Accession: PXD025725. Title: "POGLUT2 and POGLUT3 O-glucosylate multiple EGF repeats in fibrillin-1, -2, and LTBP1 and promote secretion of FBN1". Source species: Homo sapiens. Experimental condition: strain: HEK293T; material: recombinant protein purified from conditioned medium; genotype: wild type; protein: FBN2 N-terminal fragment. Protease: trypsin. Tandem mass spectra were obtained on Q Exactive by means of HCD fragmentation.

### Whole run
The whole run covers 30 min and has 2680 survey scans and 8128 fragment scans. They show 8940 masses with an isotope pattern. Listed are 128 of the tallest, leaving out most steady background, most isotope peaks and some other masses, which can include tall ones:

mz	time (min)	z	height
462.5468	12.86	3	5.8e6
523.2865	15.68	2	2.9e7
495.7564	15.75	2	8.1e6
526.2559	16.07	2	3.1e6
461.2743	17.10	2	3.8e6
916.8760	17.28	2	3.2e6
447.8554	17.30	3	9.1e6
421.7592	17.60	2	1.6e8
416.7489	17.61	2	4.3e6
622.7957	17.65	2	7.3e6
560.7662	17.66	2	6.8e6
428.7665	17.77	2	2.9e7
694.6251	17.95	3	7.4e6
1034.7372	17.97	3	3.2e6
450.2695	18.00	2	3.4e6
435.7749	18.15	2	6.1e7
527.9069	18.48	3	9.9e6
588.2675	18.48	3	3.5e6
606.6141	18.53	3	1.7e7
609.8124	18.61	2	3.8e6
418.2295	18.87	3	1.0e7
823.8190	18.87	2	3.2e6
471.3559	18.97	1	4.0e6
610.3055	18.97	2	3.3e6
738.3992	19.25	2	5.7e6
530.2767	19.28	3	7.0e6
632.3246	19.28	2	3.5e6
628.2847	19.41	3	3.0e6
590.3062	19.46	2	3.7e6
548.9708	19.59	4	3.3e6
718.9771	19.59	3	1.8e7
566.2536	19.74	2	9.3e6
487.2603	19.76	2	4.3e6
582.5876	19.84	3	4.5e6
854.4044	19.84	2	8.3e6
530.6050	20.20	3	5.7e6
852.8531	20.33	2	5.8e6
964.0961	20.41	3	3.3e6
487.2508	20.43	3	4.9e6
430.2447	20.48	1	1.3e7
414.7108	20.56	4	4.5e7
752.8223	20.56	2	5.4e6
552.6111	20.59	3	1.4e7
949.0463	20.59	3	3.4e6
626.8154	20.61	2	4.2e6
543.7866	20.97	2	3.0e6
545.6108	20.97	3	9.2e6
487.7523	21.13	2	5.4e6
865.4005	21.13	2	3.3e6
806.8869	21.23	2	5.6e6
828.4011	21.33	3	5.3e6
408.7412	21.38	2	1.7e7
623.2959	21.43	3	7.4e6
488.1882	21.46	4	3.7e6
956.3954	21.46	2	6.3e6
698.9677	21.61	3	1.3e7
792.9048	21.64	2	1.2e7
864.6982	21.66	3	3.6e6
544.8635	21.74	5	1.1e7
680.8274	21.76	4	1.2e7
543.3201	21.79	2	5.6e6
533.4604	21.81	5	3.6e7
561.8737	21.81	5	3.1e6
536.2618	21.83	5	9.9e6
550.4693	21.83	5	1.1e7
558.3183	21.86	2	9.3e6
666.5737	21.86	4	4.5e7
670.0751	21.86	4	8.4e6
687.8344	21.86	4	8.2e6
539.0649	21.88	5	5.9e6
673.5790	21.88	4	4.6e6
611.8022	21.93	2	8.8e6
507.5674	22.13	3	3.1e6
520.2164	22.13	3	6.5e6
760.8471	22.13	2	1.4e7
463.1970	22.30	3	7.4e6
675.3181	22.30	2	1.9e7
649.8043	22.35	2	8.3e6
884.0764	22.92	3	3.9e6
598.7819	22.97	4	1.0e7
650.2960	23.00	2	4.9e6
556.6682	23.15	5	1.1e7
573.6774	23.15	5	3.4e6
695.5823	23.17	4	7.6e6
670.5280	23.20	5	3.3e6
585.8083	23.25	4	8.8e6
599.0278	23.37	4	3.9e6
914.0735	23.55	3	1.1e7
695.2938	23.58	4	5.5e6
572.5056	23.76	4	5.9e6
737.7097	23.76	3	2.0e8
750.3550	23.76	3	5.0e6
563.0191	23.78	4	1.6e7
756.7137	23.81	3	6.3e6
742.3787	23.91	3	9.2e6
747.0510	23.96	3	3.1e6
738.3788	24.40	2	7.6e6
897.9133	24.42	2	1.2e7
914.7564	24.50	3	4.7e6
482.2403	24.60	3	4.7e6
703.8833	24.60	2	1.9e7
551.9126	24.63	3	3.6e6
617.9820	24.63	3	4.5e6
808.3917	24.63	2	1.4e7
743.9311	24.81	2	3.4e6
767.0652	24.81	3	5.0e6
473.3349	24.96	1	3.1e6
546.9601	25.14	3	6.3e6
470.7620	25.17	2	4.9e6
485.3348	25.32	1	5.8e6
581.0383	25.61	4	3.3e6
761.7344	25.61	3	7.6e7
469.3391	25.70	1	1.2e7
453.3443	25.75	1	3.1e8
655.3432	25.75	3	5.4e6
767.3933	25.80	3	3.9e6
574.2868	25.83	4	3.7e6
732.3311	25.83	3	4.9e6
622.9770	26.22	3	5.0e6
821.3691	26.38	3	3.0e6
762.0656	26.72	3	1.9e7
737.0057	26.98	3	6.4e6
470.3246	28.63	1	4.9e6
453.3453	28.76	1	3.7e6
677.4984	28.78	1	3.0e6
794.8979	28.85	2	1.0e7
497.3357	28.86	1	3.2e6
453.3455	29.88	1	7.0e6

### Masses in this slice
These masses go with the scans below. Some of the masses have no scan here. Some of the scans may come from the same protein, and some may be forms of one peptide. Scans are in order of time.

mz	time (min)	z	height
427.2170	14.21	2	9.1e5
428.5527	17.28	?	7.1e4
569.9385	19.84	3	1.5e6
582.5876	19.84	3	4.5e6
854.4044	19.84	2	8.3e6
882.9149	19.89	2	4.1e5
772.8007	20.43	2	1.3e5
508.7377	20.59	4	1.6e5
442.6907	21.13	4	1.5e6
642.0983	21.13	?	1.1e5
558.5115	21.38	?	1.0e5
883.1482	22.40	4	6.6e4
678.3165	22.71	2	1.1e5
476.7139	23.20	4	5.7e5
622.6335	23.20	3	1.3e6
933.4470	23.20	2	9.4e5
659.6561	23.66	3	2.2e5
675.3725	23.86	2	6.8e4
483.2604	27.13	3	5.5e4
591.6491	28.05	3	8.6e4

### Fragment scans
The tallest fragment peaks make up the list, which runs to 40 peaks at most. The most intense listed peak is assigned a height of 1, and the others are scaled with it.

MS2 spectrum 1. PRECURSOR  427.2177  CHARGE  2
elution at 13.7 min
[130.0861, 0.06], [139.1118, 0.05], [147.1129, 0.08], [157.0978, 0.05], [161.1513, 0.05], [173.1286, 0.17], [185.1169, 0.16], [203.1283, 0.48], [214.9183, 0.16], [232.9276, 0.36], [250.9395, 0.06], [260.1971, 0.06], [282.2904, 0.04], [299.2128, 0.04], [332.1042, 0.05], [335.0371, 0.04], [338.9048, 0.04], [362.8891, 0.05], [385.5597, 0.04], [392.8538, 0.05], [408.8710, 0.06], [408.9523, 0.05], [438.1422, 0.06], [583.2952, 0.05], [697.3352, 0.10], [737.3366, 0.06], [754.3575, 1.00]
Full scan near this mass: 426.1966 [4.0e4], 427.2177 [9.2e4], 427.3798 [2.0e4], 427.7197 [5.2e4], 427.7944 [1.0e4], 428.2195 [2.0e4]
Annotation:
147.11 → y1
260.20 → y2
583.30 → y4
697.34 → y5
754.36 → y6
157.10 → b2
130.09 → y1-NH3
737.34 → y6-NH3
332.10 → int. GNC[Carbamidomethyl]
438.14 → int. NC[Carbamidomethyl]Y
ID: VGNC[Carbamidomethyl]YLK
Reliability: 99%
Protein: Fibrillin-2 (FBN2, P35556)

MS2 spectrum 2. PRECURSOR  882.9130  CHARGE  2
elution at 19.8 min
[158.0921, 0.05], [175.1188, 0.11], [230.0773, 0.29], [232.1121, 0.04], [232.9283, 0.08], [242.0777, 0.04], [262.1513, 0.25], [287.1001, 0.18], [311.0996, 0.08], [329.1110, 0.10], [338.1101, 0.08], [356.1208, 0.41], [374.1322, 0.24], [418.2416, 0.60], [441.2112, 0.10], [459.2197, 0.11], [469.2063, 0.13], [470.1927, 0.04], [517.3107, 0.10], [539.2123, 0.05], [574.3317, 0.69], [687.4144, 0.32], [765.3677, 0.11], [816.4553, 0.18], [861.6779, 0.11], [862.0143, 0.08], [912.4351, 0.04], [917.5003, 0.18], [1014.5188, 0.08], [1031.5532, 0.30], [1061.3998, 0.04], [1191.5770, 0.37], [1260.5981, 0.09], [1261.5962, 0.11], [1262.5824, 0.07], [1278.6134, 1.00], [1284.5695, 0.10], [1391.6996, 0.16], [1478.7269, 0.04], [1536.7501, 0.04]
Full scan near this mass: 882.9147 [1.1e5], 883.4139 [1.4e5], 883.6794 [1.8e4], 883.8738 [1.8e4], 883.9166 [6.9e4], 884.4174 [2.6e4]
Annotation:
175.12 → y1
262.15 → y2
418.24 → y4
517.31 → y5
574.33 → y6
687.41 → y7
816.46 → y8
917.50 → y9
1031.55 → y10
1191.58 → y11
1278.61 → y12
1391.70 → y13
1478.73 → y14
230.08 → b2
287.10 → b3
374.13 → b4
158.09 → y1-NH3
1014.52 → y10-NH3
1260.60 → y12-H2O
1261.60 → y12-NH3
356.12 → b4-H2O
469.21 → b5-H2O
1061.40 → b10-NH3
ID: [Carbamidomethyl]-GDGSLSC[Carbamidomethyl]NTEIGVGVSR
Reliability: 70%
Protein: Fibrillin-2 (FBN2, P35556), if the peptide is right

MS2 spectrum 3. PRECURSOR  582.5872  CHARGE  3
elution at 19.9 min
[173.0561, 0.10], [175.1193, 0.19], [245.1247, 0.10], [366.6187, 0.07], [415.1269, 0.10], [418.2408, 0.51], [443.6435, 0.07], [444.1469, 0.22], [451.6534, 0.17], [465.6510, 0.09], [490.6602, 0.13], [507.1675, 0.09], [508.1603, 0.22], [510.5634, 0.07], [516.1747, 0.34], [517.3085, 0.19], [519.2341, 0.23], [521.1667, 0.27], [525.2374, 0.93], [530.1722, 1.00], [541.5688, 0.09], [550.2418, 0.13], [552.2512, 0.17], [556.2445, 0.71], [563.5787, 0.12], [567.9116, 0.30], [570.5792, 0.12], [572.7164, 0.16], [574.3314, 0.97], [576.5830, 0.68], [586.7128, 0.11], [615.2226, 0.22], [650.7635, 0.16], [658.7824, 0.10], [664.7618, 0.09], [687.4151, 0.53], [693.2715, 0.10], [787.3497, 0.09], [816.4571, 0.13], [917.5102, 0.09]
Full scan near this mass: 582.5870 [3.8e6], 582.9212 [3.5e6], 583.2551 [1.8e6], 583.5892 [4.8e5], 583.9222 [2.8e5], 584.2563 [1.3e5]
Annotation: no ion series assigned
ID: none found

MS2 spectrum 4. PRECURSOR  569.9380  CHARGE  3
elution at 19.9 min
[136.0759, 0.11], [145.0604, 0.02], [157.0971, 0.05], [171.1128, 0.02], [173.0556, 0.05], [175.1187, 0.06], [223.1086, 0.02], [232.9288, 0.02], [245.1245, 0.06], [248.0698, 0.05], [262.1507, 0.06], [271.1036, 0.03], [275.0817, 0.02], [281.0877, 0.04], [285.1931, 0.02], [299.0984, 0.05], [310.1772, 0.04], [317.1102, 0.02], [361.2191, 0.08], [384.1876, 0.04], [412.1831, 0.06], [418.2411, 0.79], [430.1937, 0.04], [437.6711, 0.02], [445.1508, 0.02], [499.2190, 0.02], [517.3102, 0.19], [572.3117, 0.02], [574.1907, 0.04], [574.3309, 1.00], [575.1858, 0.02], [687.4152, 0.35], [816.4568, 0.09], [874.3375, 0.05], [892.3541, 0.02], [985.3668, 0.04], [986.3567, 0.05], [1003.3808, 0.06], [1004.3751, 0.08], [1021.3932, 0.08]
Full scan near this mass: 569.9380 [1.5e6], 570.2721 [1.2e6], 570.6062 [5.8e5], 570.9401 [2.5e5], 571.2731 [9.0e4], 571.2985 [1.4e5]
Annotation:
175.12 → y1
262.15 → y2
361.22 → y3
418.24 → y4
517.31 → y5
574.33 → y6
687.42 → y7
816.46 → y8
173.06 → b2
317.11 → b4
430.19 → b5
892.35 → b9
1021.39 → b10
245.12 → y2-NH3
299.10 → b4-H2O
412.18 → b5-H2O
499.22 → b6-H2O
874.34 → b9-H2O
1003.38 → b10-H2O
145.06 → a2
157.10 → int. GV
171.11 → int. IG
248.07 → int. SC[Carbamidomethyl]
275.08 → int. C[Carbamidomethyl]N
ID: GDGSLSC[Carbamidomethyl]NTEIGVGVSR
Reliability: 99%
Protein: Fibrillin-2 (FBN2, P35556)

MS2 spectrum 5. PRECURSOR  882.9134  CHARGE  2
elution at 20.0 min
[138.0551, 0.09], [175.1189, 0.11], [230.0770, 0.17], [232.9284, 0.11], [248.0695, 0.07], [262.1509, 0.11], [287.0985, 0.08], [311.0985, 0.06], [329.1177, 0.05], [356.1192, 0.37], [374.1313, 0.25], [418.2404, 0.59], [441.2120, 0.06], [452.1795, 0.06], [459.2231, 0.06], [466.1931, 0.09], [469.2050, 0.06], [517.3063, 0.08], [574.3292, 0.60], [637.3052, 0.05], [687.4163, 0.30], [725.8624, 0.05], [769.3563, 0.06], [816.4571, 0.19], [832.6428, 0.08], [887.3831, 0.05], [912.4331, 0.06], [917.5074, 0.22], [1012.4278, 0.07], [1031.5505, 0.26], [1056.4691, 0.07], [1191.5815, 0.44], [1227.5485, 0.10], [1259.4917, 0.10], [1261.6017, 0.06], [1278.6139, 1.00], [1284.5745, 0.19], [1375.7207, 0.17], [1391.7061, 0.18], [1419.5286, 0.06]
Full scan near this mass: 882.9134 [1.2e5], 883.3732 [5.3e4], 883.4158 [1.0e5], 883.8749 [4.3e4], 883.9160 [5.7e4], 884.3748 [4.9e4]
Compared with scan 4, the neutral mass is about 57.02 Da heavier. Shared peaks include scan 4's y1, y2, y4, y5, y6, y7 and y8. Moved by the same mass: that scan's b2 to 230.08, b4 to 374.13.
Annotation:
175.12 → y1
262.15 → y2
418.24 → y4
517.31 → y5
574.33 → y6
687.42 → y7
816.46 → y8
917.51 → y9
1031.55 → y10
1191.58 → y11
1278.61 → y12
1391.71 → y13
230.08 → b2
287.10 → b3
374.13 → b4
1261.60 → y12-NH3
356.12 → b4-H2O
469.21 → b5-H2O
248.07 → int. SC[Carbamidomethyl]
ID: [Carbamidomethyl]-GDGSLSC[Carbamidomethyl]NTEIGVGVSR
Reliability: 70%
Protein: Fibrillin-2 (FBN2, P35556), if the peptide is right

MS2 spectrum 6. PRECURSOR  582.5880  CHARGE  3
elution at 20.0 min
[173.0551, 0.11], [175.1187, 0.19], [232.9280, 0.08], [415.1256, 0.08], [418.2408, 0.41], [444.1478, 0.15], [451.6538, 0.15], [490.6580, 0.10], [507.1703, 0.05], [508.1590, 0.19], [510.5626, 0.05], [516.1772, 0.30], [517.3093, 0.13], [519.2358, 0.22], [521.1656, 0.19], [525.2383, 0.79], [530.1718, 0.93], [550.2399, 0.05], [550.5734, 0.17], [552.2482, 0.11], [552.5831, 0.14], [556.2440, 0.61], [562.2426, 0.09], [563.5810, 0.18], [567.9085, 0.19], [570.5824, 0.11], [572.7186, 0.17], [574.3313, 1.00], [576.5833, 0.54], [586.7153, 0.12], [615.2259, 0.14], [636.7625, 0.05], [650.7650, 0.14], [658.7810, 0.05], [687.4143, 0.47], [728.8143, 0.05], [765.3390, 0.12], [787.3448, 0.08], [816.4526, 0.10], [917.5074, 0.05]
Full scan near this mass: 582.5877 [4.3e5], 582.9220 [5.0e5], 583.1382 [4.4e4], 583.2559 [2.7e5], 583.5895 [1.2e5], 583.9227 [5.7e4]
Annotation: no ion series assigned
ID: none found

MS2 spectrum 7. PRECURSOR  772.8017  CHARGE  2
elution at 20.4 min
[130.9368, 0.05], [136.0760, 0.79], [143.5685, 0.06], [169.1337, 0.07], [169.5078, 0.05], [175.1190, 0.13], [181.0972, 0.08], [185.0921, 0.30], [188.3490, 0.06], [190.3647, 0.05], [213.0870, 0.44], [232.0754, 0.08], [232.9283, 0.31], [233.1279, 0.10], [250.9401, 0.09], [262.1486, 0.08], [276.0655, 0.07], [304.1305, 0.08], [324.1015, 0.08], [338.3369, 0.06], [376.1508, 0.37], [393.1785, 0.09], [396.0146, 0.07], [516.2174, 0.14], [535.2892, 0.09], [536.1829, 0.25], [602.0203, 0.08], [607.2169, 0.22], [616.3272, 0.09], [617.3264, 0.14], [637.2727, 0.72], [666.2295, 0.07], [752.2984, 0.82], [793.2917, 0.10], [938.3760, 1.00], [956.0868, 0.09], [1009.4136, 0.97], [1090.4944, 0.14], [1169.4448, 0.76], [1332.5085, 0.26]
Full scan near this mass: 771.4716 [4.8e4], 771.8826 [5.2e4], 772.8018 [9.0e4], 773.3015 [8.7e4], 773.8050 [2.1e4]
Annotation:
175.12 → y1
262.15 → y2
637.27 → y6
752.30 → y7
938.38 → y8
1009.41 → y9
1169.44 → y10
1332.51 → y11
213.09 → b2
376.15 → b3
536.18 → b4
607.22 → b5
793.29 → b6
185.09 → a2
232.08 → int. C[Carbamidomethyl]A
324.10 → int. YC[Carbamidomethyl]
136.08 → imm(Y)
ID: DPYC[Carbamidomethyl]AWDGSAC[Carbamidomethyl]SR
Reliability: 99%
Protein: Semaphorin-3A (SEMA3A, Q14563)

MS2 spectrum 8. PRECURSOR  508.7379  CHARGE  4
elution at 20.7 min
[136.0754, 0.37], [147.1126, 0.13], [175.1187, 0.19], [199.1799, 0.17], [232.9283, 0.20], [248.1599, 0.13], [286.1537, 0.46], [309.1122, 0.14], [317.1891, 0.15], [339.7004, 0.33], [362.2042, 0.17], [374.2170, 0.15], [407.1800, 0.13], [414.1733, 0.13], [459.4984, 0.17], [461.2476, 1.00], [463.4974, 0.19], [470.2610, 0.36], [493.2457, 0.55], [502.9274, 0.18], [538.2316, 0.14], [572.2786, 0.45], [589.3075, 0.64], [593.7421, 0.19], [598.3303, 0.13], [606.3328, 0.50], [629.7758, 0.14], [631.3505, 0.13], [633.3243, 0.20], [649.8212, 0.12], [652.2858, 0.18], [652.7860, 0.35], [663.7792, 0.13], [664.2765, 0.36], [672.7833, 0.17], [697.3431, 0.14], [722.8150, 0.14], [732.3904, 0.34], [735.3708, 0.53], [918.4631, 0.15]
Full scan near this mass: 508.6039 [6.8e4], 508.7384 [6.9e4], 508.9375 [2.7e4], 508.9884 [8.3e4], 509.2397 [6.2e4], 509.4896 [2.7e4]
Annotation:
175.12 → y1
374.22 → y3
461.25 → y4
589.31 → y5
538.23 → y9++
652.29 → y11++
598.33 → b6
672.78 → b12++
286.15 → y2-NH3
572.28 → y5-NH3
593.74 → y10-H2O++
663.78 → b12-H2O++
664.28 → b12-NH3++
ID: KNGVQAMVEFDSVQSAQR, carrying a calcium ion in place of two protons (+37.947 Da) at an undetermined site
Reliability: 40%
Protein: Heterogeneous nuclear ribonucleoprotein L (HNRNPL, P14866), if the peptide is right

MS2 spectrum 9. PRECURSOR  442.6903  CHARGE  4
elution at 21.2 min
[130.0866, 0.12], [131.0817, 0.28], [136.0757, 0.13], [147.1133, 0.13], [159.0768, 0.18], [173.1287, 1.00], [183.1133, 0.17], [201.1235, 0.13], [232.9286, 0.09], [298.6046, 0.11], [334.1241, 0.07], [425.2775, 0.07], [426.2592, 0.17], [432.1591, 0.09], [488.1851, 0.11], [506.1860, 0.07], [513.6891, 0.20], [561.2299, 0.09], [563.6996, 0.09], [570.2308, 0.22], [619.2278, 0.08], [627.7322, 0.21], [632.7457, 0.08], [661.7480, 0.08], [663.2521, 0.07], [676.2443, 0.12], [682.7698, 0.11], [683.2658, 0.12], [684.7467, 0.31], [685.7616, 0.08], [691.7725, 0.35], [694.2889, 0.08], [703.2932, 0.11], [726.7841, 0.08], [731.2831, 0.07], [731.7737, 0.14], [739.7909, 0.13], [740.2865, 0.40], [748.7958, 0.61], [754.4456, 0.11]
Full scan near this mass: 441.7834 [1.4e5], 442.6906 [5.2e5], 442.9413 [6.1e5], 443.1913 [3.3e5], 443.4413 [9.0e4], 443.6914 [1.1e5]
Annotation: no ion series assigned
ID: unidentified

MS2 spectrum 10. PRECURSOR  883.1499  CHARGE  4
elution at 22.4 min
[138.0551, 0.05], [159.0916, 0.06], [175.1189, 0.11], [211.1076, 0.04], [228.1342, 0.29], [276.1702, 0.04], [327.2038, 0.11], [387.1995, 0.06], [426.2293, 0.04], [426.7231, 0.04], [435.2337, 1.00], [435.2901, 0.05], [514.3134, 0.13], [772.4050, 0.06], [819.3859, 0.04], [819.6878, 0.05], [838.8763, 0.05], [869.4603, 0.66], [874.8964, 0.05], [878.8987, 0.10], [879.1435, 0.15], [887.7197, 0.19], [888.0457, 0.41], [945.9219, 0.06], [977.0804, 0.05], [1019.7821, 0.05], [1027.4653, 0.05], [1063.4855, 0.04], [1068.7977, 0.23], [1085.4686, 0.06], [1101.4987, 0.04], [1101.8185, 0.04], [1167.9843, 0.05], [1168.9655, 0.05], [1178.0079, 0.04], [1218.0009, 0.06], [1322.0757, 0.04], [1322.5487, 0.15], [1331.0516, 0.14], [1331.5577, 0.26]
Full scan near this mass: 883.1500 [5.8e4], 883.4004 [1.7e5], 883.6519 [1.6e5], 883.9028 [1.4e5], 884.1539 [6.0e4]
Annotation:
175.12 → y1
514.31 → y4
772.41 → y7
869.46 → y8
435.23 → y8++
945.92 → y18++
1027.47 → y19++
1178.01 → y21++
1101.50 → y29+++
228.13 → b2
327.20 → b3
1331.05 → b23++
426.23 → y8-H2O++
426.72 → y8-NH3++
211.11 → b2-NH3
1322.55 → b23-NH3++
878.90 → precursor-NH3++++
276.17 → int. FK
159.09 → imm(W)
879.14 → precursor-NH3++++ 13C
1331.56 → b23++ 13C
ID: LNVFKNDQDTWDYTNPNLSGQGDPGSNPNKR with a calcium ion in place of two protons (+37.947 Da) (unlocalised)
Reliability: 40%
Protein: Heterogeneous nuclear ribonucleoprotein L (HNRNPL, P14866), if the peptide is right

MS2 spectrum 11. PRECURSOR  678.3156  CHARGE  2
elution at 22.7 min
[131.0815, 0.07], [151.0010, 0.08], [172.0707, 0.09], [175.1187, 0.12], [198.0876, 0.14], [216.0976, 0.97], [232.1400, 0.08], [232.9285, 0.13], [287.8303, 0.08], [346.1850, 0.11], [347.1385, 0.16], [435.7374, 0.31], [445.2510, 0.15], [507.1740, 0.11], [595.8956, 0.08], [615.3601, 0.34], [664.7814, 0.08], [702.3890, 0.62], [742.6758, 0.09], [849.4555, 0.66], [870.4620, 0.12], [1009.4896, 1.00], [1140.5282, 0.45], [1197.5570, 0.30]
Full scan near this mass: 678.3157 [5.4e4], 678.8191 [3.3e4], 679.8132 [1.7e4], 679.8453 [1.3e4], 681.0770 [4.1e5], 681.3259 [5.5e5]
Annotation:
175.12 → y1
232.14 → y2
346.19 → y3
849.46 → y7
1009.49 → y8
347.14 → b3
507.17 → b4
ID: MTNC[Carbamidomethyl]LSFRNGR
Reliability: 90%
Protein: Protocadherin gamma-A3 (PCDHGA3, Q9Y5H0)

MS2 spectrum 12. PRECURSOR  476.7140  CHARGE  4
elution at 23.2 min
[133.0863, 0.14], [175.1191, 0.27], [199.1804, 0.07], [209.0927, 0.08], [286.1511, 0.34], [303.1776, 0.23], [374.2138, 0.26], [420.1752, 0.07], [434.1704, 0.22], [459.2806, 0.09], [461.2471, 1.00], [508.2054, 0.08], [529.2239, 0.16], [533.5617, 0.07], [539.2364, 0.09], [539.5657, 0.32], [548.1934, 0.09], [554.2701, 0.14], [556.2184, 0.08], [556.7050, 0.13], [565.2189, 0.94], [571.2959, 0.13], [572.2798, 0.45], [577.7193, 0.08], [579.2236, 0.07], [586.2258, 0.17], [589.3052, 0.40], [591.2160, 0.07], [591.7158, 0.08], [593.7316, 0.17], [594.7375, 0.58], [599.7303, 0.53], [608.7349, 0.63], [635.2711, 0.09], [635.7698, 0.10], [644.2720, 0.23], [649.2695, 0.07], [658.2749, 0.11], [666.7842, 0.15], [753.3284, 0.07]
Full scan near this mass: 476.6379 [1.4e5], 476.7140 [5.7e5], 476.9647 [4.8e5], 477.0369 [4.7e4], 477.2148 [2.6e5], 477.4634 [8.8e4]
Annotation:
175.12 → y1
303.18 → y2
374.21 → y3
461.25 → y4
589.31 → y5
753.33 → y13++
286.15 → y2-NH3
571.30 → y5-H2O
572.28 → y5-NH3
ID: NGVQAMVEFDSVQSAQR and a calcium ion in place of two protons (+37.947 Da), position not fixed by the fragments
Reliability: 40%
Protein: Heterogeneous nuclear ribonucleoprotein L (HNRNPL, P14866), if the peptide is right

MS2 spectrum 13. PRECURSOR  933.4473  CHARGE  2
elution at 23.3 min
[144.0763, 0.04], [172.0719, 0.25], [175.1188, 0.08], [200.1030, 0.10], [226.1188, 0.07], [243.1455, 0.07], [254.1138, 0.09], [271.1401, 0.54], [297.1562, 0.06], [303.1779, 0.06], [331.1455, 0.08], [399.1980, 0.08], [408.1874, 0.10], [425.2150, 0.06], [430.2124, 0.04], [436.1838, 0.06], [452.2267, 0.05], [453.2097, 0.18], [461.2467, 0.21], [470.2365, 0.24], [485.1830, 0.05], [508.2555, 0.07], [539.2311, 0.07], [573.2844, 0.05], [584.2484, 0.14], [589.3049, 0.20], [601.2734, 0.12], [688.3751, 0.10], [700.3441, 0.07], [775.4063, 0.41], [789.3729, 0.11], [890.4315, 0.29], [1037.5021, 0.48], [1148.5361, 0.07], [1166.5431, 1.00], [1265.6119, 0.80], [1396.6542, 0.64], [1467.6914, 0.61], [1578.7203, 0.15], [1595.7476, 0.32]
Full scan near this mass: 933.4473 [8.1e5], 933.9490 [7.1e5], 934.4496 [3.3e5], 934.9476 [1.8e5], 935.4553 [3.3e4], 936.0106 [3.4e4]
Annotation:
175.12 → y1
303.18 → y2
461.25 → y4
589.30 → y5
688.38 → y6
775.41 → y7
890.43 → y8
1037.50 → y9
1166.54 → y10
1265.61 → y11
1396.65 → y12
1467.69 → y13
1595.75 → y14
172.07 → b2
271.14 → b3
399.20 → b4
470.24 → b5
601.27 → b6
700.34 → b7
1148.54 → y10-H2O
1578.72 → y14-NH3
789.37 → y14-H2O++
254.11 → b3-NH3
452.23 → b5-H2O
453.21 → b5-NH3
584.25 → b6-NH3
144.08 → a2
243.15 → a3
573.28 → a6
200.10 → int. QA
331.15 → int. QAM
430.21 → int. VQAM
ID: NGVQAMVEFDSVQSAQR
Reliability: 99%
Protein: Heterogeneous nuclear ribonucleoprotein L (HNRNPL, P14866)

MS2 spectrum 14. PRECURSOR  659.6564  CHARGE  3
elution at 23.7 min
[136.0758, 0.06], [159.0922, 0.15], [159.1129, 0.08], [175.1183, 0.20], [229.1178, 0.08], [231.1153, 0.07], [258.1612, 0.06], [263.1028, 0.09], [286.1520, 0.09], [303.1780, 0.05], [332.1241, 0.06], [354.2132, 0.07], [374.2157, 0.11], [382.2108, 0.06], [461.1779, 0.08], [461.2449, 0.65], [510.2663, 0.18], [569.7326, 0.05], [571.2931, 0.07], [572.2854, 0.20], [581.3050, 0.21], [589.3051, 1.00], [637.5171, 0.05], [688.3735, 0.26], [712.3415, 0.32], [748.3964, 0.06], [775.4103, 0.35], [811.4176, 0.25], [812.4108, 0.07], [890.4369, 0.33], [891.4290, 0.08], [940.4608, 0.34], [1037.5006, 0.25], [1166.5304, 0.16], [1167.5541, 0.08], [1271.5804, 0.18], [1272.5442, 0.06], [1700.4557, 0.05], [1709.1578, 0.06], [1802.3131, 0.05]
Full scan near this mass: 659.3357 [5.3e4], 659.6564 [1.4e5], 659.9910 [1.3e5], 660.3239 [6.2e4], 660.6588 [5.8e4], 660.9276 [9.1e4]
Relative to scan 13, the neutral mass is about 111.07 Da heavier. Shared peaks include scan 13's y2, y4, y5, y6, y7, y8, y9 and y10. Shifted by that mass: that scan's b3 to 382.21 (b4 here), b4 to 510.27 (b5 here), b5 to 581.31 (b6 here), b6 to 712.34 (b7 here), b7 to 811.42 (b8 here).
Annotation:
175.12 → y1
303.18 → y2
374.22 → y3
461.24 → y4
589.31 → y5
688.37 → y6
775.41 → y7
890.44 → y8
1037.50 → y9
1166.53 → y10
382.21 → b4
510.27 → b5
581.31 → b6
712.34 → b7
811.42 → b8
940.46 → b9
286.15 → y2-NH3
571.29 → y5-H2O
572.29 → y5-NH3
1271.58 → b12-H2O
1272.54 → b12-NH3
354.21 → a4
229.12 → int. VE
231.12 → int. MV
263.10 → int. FD
ID: KN[Ammonia-loss]GVQAMVEFDSVQSAQR
Reliability: 60%
Other possibilities: KNGVQ[Ammonia-loss]AMVEFDSVQSAQR (confidence 10%)
The doubt is over which residue is modified.
Protein: Heterogeneous nuclear ribonucleoprotein L (HNRNPL, P14866), if the peptide is right

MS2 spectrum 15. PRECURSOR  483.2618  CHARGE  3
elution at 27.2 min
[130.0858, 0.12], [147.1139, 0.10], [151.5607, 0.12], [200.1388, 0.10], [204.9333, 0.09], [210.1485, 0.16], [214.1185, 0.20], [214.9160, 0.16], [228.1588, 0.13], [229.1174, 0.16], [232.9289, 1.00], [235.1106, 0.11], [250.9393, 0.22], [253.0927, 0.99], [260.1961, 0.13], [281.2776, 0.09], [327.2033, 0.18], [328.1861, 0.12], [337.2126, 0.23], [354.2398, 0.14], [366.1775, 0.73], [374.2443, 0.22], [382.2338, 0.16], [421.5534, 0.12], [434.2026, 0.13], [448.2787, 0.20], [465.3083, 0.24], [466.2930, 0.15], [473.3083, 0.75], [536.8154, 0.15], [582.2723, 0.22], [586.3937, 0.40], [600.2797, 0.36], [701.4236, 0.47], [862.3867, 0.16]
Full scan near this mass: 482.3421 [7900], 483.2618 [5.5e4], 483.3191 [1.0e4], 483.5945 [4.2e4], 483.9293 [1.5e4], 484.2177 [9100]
Annotation:
147.11 → y1
260.20 → y2
374.24 → y3
473.31 → y4
586.39 → y5
701.42 → y6
253.09 → b2
366.18 → b3
600.28 → b5
862.39 → b7
130.09 → y1-NH3
582.27 → b5-H2O
214.12 → int. VN
229.12 → int. DL
235.11 → int. FS
327.20 → int. LVN
328.19 → int. DLV
ID: DHIFSFDLVNIK
Reliability: 90%
Protein: Semaphorin-3A (SEMA3A, Q14563)

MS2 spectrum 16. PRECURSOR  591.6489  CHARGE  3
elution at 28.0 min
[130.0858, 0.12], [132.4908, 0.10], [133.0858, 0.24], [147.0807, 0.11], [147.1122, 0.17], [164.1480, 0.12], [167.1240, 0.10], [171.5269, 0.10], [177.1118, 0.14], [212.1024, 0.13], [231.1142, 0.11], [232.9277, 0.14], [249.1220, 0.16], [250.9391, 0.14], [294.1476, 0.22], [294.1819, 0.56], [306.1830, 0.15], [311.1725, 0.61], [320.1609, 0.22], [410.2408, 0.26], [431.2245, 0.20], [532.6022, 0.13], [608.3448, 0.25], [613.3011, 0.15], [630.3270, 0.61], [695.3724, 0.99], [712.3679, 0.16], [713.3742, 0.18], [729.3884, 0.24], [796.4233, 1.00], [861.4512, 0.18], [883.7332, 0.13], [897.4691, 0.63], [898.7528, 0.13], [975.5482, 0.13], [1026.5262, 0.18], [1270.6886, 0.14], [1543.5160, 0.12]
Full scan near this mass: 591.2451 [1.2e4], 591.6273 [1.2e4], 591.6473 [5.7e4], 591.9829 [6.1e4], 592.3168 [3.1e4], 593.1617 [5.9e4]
Annotation:
147.11 → y1
294.18 → y2
608.34 → y5
695.37 → y6
796.42 → y7
897.47 → y8
212.10 → b2
311.17 → b3
410.24 → b4
630.33 → b6
729.39 → b7
130.09 → y1-NH3
1026.53 → y9-H2O
294.15 → b3-NH3
613.30 → b6-NH3
712.37 → b7-NH3
231.11 → int. FT-H2O
249.12 → int. FT
320.16 → int. VYG
ID: NPVVYGVFTTSSNIFK
Reliability: 99%
Protein: Semaphorin-3A (SEMA3A, Q14563)

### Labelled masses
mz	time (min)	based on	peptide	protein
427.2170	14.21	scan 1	VGNC[Carbamidomethyl]YLK	FBN2
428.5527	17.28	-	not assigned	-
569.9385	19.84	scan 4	GDGSLSC[Carbamidomethyl]NTEIGVGVSR	FBN2
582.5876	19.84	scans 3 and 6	not assigned	-
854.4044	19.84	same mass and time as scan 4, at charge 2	GDGSLSC[Carbamidomethyl]NTEIGVGVSR	FBN2
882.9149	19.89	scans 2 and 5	[Carbamidomethyl]-GDGSLSC[Carbamidomethyl]NTEIGVGVSR (uncertain)	FBN2, if the peptide is right
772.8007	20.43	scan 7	DPYC[Carbamidomethyl]AWDGSAC[Carbamidomethyl]SR	SEMA3A
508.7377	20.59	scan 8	KNGVQAMVEFDSVQSAQR with a calcium ion in place of two protons (+37.947 Da); the site is not settled (only a guess)	HNRNPL, if the peptide is right
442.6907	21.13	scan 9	not assigned	-
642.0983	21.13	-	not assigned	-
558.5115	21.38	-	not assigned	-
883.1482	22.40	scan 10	LNVFKNDQDTWDYTNPNLSGQGDPGSNPNKR plus a calcium ion in place of two protons (+37.947 Da), site not determined (only a guess)	HNRNPL, if the peptide is right
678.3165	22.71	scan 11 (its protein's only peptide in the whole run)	MTNC[Carbamidomethyl]LSFRNGR	PCDHGA3 (rests on one peptide)
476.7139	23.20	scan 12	NGVQAMVEFDSVQSAQR plus a calcium ion in place of two protons (+37.947 Da), site not determined (only a guess)	HNRNPL, if the peptide is right
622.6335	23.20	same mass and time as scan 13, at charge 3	NGVQAMVEFDSVQSAQR	HNRNPL
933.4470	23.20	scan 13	NGVQAMVEFDSVQSAQR	HNRNPL
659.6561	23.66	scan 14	KN[Ammonia-loss]GVQAMVEFDSVQSAQR (uncertain)	HNRNPL, if the peptide is right
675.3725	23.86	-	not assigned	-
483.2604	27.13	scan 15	DHIFSFDLVNIK	SEMA3A
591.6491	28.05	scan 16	NPVVYGVFTTSSNIFK	SEMA3A

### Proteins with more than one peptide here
- Scans 1 and 4: 2 peptides of Fibrillin-2 (FBN2, P35556). These scans cover residues 1576-1582 and 1587-1603 of its 2912 residues. Scans 2 and 5 may belong here too.
- Scans 7, 15 and 16: 3 peptides of Semaphorin-3A (SEMA3A, Q14563). These scans cover residues 75-86, 321-336 and 532-544 of its 771 residues.